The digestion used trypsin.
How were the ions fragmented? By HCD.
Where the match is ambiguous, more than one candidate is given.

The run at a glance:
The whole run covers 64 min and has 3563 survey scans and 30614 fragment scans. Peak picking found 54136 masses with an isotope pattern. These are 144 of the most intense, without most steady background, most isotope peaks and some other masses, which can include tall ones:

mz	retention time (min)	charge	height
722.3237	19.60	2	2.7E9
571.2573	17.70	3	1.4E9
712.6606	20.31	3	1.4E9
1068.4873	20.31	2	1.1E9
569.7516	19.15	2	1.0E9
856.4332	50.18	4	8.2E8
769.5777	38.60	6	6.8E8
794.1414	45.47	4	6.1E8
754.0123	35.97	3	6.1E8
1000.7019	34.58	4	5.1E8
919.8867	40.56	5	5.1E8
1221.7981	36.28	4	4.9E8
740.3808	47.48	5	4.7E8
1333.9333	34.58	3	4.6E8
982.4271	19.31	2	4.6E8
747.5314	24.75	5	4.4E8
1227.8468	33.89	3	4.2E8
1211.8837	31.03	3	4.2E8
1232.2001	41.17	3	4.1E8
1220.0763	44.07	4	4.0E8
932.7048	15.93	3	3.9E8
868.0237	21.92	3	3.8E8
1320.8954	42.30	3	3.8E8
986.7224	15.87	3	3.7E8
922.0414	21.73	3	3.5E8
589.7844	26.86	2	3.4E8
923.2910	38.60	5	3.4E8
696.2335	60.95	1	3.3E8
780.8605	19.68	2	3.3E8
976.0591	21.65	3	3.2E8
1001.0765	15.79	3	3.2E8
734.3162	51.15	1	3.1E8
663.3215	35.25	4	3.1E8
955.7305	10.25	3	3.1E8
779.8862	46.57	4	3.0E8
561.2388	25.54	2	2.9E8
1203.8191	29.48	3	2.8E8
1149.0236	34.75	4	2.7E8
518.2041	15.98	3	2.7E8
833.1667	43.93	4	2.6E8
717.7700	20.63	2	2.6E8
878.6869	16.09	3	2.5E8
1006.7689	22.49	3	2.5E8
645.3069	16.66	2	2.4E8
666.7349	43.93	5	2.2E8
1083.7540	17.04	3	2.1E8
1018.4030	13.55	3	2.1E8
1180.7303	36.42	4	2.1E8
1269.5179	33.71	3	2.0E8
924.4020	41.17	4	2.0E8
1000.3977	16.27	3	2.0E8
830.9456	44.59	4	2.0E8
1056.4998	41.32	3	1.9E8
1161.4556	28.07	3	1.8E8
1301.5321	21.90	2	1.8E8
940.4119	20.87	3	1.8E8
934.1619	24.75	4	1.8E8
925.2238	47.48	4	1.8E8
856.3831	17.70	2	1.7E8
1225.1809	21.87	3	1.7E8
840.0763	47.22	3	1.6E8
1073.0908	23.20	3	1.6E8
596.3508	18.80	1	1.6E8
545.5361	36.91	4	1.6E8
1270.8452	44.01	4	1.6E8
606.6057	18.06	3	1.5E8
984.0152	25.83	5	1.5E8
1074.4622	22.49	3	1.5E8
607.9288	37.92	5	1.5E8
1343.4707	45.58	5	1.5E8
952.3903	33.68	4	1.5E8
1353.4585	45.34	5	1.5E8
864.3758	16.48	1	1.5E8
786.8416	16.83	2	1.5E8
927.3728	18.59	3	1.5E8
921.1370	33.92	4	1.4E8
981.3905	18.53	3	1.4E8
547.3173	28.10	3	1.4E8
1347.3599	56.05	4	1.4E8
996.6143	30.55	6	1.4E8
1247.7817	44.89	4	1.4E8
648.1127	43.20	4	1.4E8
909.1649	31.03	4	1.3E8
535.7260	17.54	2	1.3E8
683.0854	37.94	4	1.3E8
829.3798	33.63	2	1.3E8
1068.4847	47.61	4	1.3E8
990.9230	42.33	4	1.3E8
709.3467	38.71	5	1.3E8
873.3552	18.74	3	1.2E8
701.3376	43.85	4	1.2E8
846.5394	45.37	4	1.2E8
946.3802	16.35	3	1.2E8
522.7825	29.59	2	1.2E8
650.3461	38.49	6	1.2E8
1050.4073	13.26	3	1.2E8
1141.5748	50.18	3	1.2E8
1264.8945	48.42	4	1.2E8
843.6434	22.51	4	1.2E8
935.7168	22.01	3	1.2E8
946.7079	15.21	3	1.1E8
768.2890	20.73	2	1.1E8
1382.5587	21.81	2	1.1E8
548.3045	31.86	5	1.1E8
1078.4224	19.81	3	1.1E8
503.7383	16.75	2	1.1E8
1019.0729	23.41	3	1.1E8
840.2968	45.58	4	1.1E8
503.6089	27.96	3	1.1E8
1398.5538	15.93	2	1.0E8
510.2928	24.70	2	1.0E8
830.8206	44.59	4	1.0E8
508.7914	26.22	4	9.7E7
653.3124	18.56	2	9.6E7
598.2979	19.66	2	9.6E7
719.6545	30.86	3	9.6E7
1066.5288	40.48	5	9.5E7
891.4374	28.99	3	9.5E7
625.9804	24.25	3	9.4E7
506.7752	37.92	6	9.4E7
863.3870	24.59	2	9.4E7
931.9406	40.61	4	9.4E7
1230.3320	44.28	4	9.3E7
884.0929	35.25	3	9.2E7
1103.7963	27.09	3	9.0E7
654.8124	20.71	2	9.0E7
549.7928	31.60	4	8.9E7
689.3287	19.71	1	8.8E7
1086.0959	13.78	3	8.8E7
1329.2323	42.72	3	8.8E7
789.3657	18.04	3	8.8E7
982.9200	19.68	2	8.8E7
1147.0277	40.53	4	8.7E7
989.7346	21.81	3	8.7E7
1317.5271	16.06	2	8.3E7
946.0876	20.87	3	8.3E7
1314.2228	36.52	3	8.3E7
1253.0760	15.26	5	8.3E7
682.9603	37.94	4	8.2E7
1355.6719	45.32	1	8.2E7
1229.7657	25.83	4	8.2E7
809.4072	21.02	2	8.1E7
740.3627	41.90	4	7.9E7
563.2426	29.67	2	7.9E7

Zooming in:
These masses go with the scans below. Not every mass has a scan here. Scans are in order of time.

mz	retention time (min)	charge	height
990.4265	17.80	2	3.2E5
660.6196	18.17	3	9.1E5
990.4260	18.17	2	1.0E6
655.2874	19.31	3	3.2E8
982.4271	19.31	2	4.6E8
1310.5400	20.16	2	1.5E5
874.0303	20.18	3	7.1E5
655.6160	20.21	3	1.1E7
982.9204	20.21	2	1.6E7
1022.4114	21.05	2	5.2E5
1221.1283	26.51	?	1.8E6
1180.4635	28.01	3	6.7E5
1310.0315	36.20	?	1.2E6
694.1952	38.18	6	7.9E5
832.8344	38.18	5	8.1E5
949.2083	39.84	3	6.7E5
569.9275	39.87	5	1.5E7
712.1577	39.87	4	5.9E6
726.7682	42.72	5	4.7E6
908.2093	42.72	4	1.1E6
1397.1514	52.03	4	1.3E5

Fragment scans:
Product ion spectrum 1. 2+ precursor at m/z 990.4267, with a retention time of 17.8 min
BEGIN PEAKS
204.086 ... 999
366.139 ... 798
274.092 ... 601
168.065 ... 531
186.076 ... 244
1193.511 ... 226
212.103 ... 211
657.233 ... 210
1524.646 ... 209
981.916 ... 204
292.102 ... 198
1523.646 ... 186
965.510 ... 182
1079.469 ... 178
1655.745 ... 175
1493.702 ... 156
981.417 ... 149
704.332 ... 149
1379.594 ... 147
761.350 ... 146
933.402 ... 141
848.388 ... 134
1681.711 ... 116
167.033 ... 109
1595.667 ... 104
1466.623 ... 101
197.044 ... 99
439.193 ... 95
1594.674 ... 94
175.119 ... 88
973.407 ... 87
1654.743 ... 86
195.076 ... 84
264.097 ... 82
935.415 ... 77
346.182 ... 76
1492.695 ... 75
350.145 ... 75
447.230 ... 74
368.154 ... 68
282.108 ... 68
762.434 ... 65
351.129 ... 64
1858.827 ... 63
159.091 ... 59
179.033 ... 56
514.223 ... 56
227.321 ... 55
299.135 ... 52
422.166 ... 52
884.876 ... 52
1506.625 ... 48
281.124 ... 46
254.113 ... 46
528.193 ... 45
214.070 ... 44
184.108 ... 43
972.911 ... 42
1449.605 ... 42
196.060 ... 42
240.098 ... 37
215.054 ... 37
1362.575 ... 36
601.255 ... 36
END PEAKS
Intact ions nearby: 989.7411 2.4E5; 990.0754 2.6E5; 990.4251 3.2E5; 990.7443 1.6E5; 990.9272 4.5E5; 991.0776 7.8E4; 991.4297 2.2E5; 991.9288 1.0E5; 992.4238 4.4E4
Match: NPSSAGSWNSGSSGP[Oxidation]GSTGNR (70%)
Fragment annotation:
mz,ion
159.09,imm(W)
175.12,y1
184.11,a2
195.08,b2-NH3
212.10,b2
281.12,b3-H2O
282.11,b3-NH3
299.14,b3
346.18,y3
368.15,b4-H2O
439.19,b5-H2O
447.23,y4
514.22,b6
601.26,b7
704.33,y7
761.35,y8
848.39,y9
884.88,y19²⁺
933.40,y20²⁺
935.42,y10
981.42,precursor-H2O²⁺
981.92,precursor-NH3²⁺
1079.47,y12
1193.51,y13
1362.58,y14-NH3
1379.59,y14
1449.61,y15-NH3
1466.62,y15
1506.63,y16-NH3
1523.65,y16
1524.65,y16 13C
1594.67,y17
1595.67,y17 13C
1681.71,y18

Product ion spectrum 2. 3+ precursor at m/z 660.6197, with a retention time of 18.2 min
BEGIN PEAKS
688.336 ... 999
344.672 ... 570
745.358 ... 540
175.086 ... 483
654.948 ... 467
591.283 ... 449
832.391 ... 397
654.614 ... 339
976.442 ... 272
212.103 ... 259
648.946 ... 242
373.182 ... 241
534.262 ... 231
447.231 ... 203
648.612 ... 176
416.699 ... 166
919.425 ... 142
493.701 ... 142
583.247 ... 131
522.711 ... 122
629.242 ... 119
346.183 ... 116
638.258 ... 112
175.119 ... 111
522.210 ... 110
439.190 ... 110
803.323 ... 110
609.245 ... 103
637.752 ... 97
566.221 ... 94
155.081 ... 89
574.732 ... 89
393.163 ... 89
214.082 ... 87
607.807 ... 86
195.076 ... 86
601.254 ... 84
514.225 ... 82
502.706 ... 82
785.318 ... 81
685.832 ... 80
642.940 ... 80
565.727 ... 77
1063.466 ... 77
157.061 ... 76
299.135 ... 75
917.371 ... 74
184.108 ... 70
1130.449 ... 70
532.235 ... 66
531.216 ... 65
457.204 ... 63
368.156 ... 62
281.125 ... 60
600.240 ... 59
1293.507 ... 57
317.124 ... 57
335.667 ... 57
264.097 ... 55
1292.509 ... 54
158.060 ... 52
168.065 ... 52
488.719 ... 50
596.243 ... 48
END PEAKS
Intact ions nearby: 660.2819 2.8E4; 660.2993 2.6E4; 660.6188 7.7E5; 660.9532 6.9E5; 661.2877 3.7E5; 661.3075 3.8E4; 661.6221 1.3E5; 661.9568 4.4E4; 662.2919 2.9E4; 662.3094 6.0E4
Match: NPSSAGSW[Oxidation]NSGSSGPGSTGNR (90%)
Fragment annotation:
mz,ion
155.08,internal GP
175.12,y1
184.11,a2
195.08,b2-NH3
212.10,b2
281.13,b3-H2O
299.14,b3
317.12,internal W[Oxidation]N
335.67,y7-H2O²⁺
344.67,y7²⁺
346.18,y3
368.16,b4-H2O
373.18,y8²⁺
416.70,y9²⁺
439.19,b5-H2O
447.23,y4
457.20,b5
514.23,b6
532.24,y12²⁺
534.26,y5
583.25,b7-H2O
591.28,y6
601.25,b7
654.61,precursor-H2O³⁺
654.95,precursor-NH3³⁺
688.34,y7
745.36,y8
785.32,b8-H2O
803.32,b8
832.39,y9
917.37,b9
919.43,y10
976.44,y11
1063.47,y12
1130.45,b12-H2O
1292.51,b14
1293.51,b14 13C

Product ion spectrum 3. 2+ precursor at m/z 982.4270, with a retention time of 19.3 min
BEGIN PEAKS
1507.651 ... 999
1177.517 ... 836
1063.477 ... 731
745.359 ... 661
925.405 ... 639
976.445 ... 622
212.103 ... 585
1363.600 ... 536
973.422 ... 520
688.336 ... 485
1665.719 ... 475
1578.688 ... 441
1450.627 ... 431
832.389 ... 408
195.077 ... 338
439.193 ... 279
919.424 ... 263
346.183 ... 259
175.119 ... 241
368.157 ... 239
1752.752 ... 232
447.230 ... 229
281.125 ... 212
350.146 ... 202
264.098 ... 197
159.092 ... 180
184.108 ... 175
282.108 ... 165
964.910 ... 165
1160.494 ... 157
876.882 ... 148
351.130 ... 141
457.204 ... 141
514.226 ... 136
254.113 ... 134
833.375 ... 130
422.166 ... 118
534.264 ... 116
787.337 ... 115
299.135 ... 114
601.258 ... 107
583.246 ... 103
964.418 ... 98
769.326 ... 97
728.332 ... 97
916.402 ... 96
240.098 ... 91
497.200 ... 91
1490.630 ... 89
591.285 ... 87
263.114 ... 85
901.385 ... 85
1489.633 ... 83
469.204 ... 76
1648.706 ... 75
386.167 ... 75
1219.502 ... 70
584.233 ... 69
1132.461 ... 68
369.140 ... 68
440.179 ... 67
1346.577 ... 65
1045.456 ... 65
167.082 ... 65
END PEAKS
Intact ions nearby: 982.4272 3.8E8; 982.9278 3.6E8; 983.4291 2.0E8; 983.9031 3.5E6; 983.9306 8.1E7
Against scan 2, the neutral mass is about 16.00 Da lighter. Recurring here: that scan's y5, y6, y7, y8, y9, y10, y11 and y12. Shifted by that mass: scan 2's b8 to 787.34, b9 to 901.39.
Match: NPSSAGSWNSGSSGPGSTGNR (99%)
Fragment annotation:
mz,ion
159.09,imm(W)
175.12,y1
184.11,a2
195.08,b2-NH3
212.10,b2
281.13,b3-H2O
282.11,b3-NH3
299.14,b3
346.18,y3
368.16,b4-H2O
369.14,b4-NH3
386.17,b4
439.19,b5-H2O
440.18,b5-NH3
447.23,y4
457.20,b5
497.20,b6-NH3
514.23,b6
534.26,y5
583.25,b7-H2O
584.23,b7-NH3
591.29,y6
601.26,b7
688.34,y7
728.33,y8-NH3
745.36,y8
769.33,b8-H2O
787.34,b8
832.39,y9
876.88,y19²⁺
901.39,b9
916.40,y20-H2O²⁺
919.42,y10
925.41,y20²⁺
973.42,precursor-H2O²⁺
976.45,y11
1063.48,y12
1132.46,b12
1160.49,y13-NH3
1177.52,y13
1219.50,b13
1346.58,y14-NH3
1363.60,y14
1450.63,y15
1489.63,y16-H2O
1490.63,y16-NH3
1507.65,y16
1578.69,y17
1648.71,y18-NH3
1665.72,y18
1752.75,y19

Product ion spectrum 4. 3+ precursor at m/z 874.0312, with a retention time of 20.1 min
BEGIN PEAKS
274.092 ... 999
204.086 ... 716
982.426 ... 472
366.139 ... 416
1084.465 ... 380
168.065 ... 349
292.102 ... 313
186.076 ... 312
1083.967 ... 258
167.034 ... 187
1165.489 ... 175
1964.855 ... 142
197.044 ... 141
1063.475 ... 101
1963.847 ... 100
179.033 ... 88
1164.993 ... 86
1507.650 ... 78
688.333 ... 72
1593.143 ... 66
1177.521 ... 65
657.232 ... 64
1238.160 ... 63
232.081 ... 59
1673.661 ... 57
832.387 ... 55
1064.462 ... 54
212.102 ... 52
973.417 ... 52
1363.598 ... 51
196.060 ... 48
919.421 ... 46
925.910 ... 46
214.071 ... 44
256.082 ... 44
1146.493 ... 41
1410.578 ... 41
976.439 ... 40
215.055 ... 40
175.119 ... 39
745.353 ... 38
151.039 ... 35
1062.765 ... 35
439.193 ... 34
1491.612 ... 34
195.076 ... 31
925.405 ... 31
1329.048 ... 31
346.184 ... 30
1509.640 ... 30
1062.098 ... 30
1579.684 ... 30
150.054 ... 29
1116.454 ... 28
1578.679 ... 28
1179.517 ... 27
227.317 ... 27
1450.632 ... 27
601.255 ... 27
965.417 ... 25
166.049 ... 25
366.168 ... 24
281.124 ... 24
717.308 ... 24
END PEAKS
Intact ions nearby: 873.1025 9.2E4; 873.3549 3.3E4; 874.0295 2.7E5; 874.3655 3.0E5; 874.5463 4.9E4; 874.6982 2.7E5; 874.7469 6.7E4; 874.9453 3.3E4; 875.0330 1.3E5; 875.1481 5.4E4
Match: NPSSAGSWNSGSSGPGSTGNR plus O-linked sugar of composition HexNAc1Hex1NeuAc1 (+656.228 Da), site not determined (90%)
Fragment annotation:
mz,ion
168.07,oxonium HexNAc-2H2O
175.12,y1
186.08,oxonium HexNAc-H2O
195.08,b2-NH3
204.09,oxonium HexNAc
212.10,b2
274.09,oxonium NeuAc-H2O
281.12,b3-H2O
292.10,oxonium NeuAc
346.18,y3
366.14,oxonium HexHexNAc
439.19,b5-H2O
601.26,b7
657.23,oxonium HexHexNAcNeuAc
688.33,y7
717.31,y15-NH3²⁺
745.35,y8
832.39,y9
919.42,y10
925.41,y20²⁺
925.91,y20²⁺ 13C
976.44,y11
982.43,Y0²⁺
1063.48,y12
1083.97,Y1²⁺
1084.47,Y1²⁺ 13C
1177.52,y13
1363.60,y14
1450.63,y15
1507.65,y16
1578.68,y17
1579.68,y17 13C
1963.85,Y0
1964.86,Y0 13C

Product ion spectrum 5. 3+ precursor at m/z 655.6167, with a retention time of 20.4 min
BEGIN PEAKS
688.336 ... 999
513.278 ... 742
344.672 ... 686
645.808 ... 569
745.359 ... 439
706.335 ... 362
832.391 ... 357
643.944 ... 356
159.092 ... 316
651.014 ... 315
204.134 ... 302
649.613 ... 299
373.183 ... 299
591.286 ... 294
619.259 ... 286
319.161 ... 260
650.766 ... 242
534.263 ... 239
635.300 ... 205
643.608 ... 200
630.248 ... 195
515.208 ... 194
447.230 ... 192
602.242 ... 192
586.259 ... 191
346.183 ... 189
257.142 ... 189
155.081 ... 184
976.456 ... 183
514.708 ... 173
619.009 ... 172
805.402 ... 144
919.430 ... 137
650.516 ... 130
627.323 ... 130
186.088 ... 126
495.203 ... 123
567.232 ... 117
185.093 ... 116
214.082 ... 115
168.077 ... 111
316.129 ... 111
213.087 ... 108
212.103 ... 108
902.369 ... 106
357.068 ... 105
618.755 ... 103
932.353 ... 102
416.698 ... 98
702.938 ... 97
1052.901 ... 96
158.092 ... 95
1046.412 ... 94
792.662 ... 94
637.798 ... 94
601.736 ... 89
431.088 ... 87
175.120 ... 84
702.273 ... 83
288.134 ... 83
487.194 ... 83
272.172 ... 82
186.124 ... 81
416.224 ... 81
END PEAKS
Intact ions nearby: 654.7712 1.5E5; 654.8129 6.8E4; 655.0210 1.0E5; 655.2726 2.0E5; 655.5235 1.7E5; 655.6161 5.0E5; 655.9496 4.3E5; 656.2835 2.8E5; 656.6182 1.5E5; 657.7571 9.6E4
Compared with scan 3, the neutral mass is about 0.99 Da heavier. Shared peaks include scan 3's y4, y5, y6, y7, y8, y9, y10 and y11. Moved by the same mass: that scan's b2 to 213.09, b6 to 515.21, b7 to 602.24, b9 to 902.37.
Match: N[Deamidated]PSSAGSWNSGSSGPGSTGNR (95%)
Fragment annotation:
mz,ion
155.08,internal GP
158.09,y1-NH3
159.09,imm(W)
175.12,y1
185.09,a2
212.10,internal GPG
213.09,b2
344.67,y7²⁺
346.18,y3
373.18,y8²⁺
416.70,y9²⁺
447.23,y4
515.21,b6
534.26,y5
591.29,y6
602.24,b7
649.61,precursor-H2O³⁺
688.34,y7
745.36,y8
832.39,y9
902.37,b9
919.43,y10
976.46,y11
1046.41,b11

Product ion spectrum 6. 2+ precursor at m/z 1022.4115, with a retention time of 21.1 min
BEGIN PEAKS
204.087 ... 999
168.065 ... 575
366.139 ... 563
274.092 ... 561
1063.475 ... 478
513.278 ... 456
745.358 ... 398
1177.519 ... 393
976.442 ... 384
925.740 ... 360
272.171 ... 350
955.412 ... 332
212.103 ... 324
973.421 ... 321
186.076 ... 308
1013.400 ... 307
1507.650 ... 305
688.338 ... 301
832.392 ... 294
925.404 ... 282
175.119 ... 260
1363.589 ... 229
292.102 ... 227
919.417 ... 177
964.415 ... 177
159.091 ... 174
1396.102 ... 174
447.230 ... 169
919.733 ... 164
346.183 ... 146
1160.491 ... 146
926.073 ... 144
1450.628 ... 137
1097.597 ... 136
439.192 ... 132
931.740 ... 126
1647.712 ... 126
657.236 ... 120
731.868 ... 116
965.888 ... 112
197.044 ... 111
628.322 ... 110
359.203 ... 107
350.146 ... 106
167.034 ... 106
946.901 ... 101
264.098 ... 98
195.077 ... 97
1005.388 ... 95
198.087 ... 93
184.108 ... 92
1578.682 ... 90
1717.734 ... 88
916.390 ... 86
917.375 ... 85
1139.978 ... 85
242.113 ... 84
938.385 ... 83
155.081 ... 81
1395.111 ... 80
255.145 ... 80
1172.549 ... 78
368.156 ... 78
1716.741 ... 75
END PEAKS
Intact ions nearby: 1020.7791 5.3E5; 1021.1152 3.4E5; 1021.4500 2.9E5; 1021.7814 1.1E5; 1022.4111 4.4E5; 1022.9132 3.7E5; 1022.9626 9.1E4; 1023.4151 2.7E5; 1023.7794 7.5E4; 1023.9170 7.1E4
Compared with scan 3, the neutral mass is about 79.97 Da heavier. The peaks in common include that scan's y10, y11, y12, y13, y14, y15, y16 and y17.
Match: NPSS[Phospho]AGSWNSGSSGPGSTGNR (70%); else NPS[Phospho]SAGSWNSGSSGPGSTGNR (25%)
Fragment annotation for the first candidate:
mz,ion
155.08,internal GP
159.09,imm(W)
175.12,y1
184.11,a2
195.08,b2-NH3
212.10,b2
242.11,internal SGP
346.18,y3
368.16,b4-H3PO4
439.19,b5-H3PO4
447.23,y4
688.34,y7
745.36,y8
832.39,y9
919.42,y10
973.42,precursor-H3PO4²⁺
976.44,y11
1013.40,precursor-H2O²⁺
1063.48,y12
1160.49,y13-NH3
1177.52,y13
1363.59,y14
1450.63,y15
1507.65,y16
1578.68,y17
1647.71,y18-H3PO4

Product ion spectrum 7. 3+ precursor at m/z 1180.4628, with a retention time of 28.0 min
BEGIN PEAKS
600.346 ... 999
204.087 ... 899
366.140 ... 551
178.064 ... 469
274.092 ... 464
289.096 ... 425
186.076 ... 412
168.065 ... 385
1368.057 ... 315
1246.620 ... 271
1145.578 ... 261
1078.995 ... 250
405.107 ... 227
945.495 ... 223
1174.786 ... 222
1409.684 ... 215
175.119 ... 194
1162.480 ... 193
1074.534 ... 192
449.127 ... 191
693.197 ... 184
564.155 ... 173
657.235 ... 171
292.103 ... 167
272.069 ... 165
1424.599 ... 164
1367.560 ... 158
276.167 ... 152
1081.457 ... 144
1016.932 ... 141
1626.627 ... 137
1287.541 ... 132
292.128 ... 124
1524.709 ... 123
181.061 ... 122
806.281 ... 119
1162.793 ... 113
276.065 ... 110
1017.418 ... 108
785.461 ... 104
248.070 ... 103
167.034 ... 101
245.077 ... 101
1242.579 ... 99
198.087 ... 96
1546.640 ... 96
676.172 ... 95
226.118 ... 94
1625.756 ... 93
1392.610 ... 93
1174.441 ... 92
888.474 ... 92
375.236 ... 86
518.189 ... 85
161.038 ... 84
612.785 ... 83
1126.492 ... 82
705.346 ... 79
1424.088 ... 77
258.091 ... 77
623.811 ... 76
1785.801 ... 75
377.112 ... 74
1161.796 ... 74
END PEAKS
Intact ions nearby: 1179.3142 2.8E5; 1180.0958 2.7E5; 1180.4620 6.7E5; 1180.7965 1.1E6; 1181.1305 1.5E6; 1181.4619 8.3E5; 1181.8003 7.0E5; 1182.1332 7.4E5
Match: C[Carbamidomethyl]QC[Carbamidomethyl]DELC[Carbamidomethyl]SYYQSC[Carbamidomethyl]C[Carbamidomethyl]TDYTAEC[Carbamidomethyl]K[Carbamidomethyl]PQVTR (90%)
Fragment annotation:
mz,ion
175.12,y1
226.12,internal PQ
245.08,internal DE
248.07,internal C[Carbamidomethyl]S
272.07,b2-NH3
276.07,internal C[Carbamidomethyl]D
276.17,y2
289.10,b2
292.13,internal YQ
375.24,y3
377.11,internal C[Carbamidomethyl]TD
405.11,internal C[Carbamidomethyl]DE
449.13,b3
518.19,internal C[Carbamidomethyl]DEL
564.16,b4
600.35,y5
623.81,y10²⁺
676.17,b5-NH3
693.20,b5
705.35,y11²⁺
785.46,y6
806.28,b6
945.50,y7
1016.93,y16²⁺
1074.53,y8
1145.58,y9
1162.48,y18²⁺
1174.79,precursor-NH3³⁺
1246.62,y10
1287.54,y20²⁺
1367.56,y21²⁺
1368.06,y21²⁺ 13C
1409.68,y11
1424.09,y22²⁺
1424.60,y22²⁺ 13C
1524.71,y12
1625.76,y13
1785.80,y14

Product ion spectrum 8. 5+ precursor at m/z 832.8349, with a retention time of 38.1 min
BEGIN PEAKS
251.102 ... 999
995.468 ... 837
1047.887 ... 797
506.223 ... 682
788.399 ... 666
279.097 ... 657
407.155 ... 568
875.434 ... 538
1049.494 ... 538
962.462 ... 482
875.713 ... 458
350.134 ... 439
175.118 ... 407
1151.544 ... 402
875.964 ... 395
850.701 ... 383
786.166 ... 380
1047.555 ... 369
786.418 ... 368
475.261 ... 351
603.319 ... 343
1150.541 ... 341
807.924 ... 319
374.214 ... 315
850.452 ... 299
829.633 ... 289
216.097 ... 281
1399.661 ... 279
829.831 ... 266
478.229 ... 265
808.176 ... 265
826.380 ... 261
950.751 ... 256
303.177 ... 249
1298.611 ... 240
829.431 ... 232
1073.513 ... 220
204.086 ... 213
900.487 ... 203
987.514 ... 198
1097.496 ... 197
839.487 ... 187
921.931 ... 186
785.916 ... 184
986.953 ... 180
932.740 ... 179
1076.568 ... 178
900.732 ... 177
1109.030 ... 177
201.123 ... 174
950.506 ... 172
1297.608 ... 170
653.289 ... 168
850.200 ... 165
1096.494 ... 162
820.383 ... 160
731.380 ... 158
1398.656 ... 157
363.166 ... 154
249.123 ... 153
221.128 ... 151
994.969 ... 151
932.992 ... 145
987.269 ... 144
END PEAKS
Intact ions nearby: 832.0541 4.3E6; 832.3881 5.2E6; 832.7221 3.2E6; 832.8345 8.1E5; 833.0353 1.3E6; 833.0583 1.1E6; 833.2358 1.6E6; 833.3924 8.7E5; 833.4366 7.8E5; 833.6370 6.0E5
Match: NTFAEVTGLSPGVTYYFKVFAVSHGRESKPLTAQQTTK (60%)
Fragment annotation:
mz,ion
216.10,b2
363.17,b3
820.38,b8
829.43,precursor-NH3⁵⁺
829.63,precursor-NH3⁵⁺ 13C
829.83,precursor-NH3⁵⁺ 13C2
875.96,y16-H2O²⁺
1047.56,y28³⁺
1047.89,y28³⁺ 13C
1076.57,y29³⁺
Further peaks fit a co-eluting peptide: DYAGVFSDAGLTFTSSSGQQTAQR/3 at m/z 832.05, with y1 175.12, b2 279.10, y2 303.18, b3 350.13, y3 374.21, b4 407.16, y4 475.26, b5 506.22, y5 603.32, b6 653.29, y6 731.38, y7 788.40, y8 875.43, y9 962.46, y10 1049.49, b11 1096.49, y11 1150.54, y12 1297.61, y13 1398.66

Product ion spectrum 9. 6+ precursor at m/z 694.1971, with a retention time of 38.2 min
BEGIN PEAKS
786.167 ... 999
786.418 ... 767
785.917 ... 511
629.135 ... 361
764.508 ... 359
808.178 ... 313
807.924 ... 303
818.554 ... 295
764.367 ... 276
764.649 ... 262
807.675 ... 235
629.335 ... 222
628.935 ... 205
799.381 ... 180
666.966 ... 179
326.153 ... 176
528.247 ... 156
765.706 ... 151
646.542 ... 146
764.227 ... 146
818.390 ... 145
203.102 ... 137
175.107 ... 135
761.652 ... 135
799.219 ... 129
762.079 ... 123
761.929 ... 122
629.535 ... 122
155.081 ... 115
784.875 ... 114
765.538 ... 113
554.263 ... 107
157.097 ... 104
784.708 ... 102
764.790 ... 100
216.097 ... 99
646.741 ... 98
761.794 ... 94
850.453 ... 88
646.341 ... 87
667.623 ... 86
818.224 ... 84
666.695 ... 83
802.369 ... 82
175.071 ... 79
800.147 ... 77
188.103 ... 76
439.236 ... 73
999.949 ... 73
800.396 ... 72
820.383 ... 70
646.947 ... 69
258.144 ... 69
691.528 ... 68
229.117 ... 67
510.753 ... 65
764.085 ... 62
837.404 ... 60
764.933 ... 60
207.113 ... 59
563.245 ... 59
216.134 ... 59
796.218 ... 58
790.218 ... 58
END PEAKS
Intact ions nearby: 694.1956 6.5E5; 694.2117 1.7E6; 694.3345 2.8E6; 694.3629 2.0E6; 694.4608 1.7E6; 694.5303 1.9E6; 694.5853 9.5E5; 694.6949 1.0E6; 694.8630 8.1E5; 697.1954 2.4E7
Match: NTFAEVTGLSPGVTYYFKVFAVSHGRESKPLTAQQTTK (60%)
Fragment annotation:
mz,ion
175.11,y3²⁺
188.10,a2
216.10,b2
563.25,b5
802.37,b8-H2O
820.38,b8

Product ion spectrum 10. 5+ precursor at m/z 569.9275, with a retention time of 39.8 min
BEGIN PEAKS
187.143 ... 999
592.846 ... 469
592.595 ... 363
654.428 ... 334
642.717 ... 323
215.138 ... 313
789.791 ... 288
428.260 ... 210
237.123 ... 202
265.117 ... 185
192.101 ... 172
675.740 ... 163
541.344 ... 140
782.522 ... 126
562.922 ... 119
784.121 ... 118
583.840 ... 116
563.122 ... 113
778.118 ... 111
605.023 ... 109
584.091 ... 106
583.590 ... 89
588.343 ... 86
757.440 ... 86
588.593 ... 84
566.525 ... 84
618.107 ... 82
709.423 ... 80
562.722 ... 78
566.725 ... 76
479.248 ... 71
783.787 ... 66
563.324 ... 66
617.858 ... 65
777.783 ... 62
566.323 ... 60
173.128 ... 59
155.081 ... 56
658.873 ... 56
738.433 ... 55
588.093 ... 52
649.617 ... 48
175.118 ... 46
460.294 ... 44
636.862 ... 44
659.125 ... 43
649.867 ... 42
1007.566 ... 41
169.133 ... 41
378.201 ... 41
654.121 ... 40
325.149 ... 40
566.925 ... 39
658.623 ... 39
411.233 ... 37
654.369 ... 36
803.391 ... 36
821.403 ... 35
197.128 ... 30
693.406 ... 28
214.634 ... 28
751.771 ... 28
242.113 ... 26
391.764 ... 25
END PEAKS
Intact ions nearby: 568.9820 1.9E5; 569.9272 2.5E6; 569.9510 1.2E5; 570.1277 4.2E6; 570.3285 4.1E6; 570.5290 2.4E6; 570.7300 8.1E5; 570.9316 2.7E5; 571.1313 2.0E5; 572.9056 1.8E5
Match: TIYTPGSTVLYRIFTVNHKLLPVGR (99%)
Fragment annotation:
mz,ion
155.08,internal PG
175.12,y1
187.14,a2
197.13,b2-H2O
214.63,y4²⁺
215.14,b2
237.12,internal YT-CO
242.11,internal PGS
265.12,internal YT
378.20,b3
391.76,y7²⁺
411.23,y4-NH3
428.26,y4
460.29,y8²⁺
479.25,b4
541.34,y5
566.32,precursor-H2O⁵⁺
566.53,precursor-NH3⁵⁺
566.73,precursor-NH3⁵⁺ 13C
566.93,precursor-NH3⁵⁺ 13C2
605.02,y15³⁺
642.72,y16³⁺
654.43,y6
675.74,y17³⁺
709.42,y18³⁺
738.43,y19³⁺
757.44,y20³⁺
782.52,y7
789.79,y21³⁺
803.39,b8-H2O
821.40,b8

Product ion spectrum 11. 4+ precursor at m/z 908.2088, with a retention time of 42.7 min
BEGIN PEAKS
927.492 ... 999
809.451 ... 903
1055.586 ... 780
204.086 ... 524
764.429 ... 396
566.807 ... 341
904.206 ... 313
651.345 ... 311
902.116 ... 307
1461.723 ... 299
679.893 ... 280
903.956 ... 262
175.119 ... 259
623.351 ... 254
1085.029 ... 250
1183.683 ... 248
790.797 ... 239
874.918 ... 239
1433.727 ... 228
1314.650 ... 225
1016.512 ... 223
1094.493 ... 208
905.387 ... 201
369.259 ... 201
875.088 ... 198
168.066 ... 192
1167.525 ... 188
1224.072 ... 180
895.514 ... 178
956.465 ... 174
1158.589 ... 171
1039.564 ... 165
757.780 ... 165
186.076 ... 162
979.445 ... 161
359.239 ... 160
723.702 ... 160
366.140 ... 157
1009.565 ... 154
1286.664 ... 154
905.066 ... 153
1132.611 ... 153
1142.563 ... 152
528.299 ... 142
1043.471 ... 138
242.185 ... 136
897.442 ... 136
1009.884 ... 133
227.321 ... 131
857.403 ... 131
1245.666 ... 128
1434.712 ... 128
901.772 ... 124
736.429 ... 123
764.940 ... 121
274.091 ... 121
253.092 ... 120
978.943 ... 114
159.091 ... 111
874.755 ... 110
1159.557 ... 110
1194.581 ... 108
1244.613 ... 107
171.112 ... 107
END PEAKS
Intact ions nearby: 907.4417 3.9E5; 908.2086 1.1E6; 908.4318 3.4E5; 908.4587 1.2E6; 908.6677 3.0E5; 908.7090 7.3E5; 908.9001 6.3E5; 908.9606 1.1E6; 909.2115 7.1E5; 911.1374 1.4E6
Match: LVRPEVDVMCTAFHDNEETFLKKYLYEIAR (99%)
Fragment annotation:
mz,ion
175.12,y1
242.19,internal LK
253.09,internal HD
359.24,y3
369.26,b3
528.30,y8²⁺
651.35,y5
723.70,y17³⁺
764.43,y6
809.45,b7
857.40,b15²⁺
901.77,b23³⁺
903.96,precursor-NH3⁴⁺
904.21,precursor-NH3⁴⁺ 13C
927.49,y7
978.94,b17²⁺
979.45,b17²⁺ 13C
1016.51,y16²⁺
1039.56,b9
1043.47,b18²⁺
1055.59,y8
1142.56,b10
1158.59,y18²⁺
1167.53,b20²⁺
1183.68,y9
1224.07,b21²⁺
1244.61,y20²⁺
1286.66,a12
1314.65,b12
1433.73,a13
1461.72,b13

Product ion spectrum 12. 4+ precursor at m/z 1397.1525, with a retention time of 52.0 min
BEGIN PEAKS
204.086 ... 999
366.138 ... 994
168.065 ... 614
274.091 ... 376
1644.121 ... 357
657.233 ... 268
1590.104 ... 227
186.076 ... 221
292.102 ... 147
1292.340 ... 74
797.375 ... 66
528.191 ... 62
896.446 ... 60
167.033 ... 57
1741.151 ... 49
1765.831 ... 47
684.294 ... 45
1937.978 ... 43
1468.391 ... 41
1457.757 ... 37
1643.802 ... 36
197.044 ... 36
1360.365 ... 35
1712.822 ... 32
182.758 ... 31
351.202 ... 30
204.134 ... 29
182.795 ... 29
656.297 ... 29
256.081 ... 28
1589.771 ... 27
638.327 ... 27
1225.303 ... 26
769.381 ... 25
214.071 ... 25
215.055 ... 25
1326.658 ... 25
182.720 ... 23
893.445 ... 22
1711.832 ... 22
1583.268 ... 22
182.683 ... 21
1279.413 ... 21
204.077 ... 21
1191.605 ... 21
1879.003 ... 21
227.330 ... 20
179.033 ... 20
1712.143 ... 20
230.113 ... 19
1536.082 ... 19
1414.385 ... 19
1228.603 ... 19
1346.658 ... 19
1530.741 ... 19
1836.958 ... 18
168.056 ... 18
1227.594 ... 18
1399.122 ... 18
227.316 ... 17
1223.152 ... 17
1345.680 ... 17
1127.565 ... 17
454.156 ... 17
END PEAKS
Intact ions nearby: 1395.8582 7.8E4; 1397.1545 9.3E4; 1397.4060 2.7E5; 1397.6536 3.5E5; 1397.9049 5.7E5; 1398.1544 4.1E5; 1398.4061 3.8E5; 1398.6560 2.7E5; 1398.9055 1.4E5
Match: no reliable match

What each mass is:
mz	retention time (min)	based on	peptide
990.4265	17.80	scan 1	NPSSAGSWNSGSSGP[Oxidation]GSTGNR (uncertain)
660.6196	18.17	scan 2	NPSSAGSW[Oxidation]NSGSSGPGSTGNR
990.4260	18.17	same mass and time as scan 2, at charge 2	NPSSAGSW[Oxidation]NSGSSGPGSTGNR
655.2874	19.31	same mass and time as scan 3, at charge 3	NPSSAGSWNSGSSGPGSTGNR
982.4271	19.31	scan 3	NPSSAGSWNSGSSGPGSTGNR
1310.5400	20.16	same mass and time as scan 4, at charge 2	NPSSAGSWNSGSSGPGSTGNR with O-linked sugar of composition HexNAc1Hex1NeuAc1 (+656.228 Da) (unlocalised)
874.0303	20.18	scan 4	NPSSAGSWNSGSSGPGSTGNR, carrying O-linked sugar of composition HexNAc1Hex1NeuAc1 (+656.228 Da) at an undetermined site
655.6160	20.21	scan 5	N[Deamidated]PSSAGSWNSGSSGPGSTGNR
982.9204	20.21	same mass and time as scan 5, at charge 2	N[Deamidated]PSSAGSWNSGSSGPGSTGNR
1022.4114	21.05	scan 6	NPSS[Phospho]AGSWNSGSSGPGSTGNR (site uncertain)
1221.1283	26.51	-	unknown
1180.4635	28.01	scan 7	C[Carbamidomethyl]QC[Carbamidomethyl]DELC[Carbamidomethyl]SYYQSC[Carbamidomethyl]C[Carbamidomethyl]TDYTAEC[Carbamidomethyl]K[Carbamidomethyl]PQVTR
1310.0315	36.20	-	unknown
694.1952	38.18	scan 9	NTFAEVTGLSPGVTYYFKVFAVSHGRESKPLTAQQTTK (uncertain)
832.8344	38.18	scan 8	NTFAEVTGLSPGVTYYFKVFAVSHGRESKPLTAQQTTK (uncertain)
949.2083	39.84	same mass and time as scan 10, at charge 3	TIYTPGSTVLYRIFTVNHKLLPVGR
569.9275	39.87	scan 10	TIYTPGSTVLYRIFTVNHKLLPVGR
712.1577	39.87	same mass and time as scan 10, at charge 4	TIYTPGSTVLYRIFTVNHKLLPVGR
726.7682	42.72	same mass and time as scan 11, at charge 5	LVRPEVDVMCTAFHDNEETFLKKYLYEIAR
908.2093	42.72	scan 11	LVRPEVDVMCTAFHDNEETFLKKYLYEIAR
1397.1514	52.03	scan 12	unknown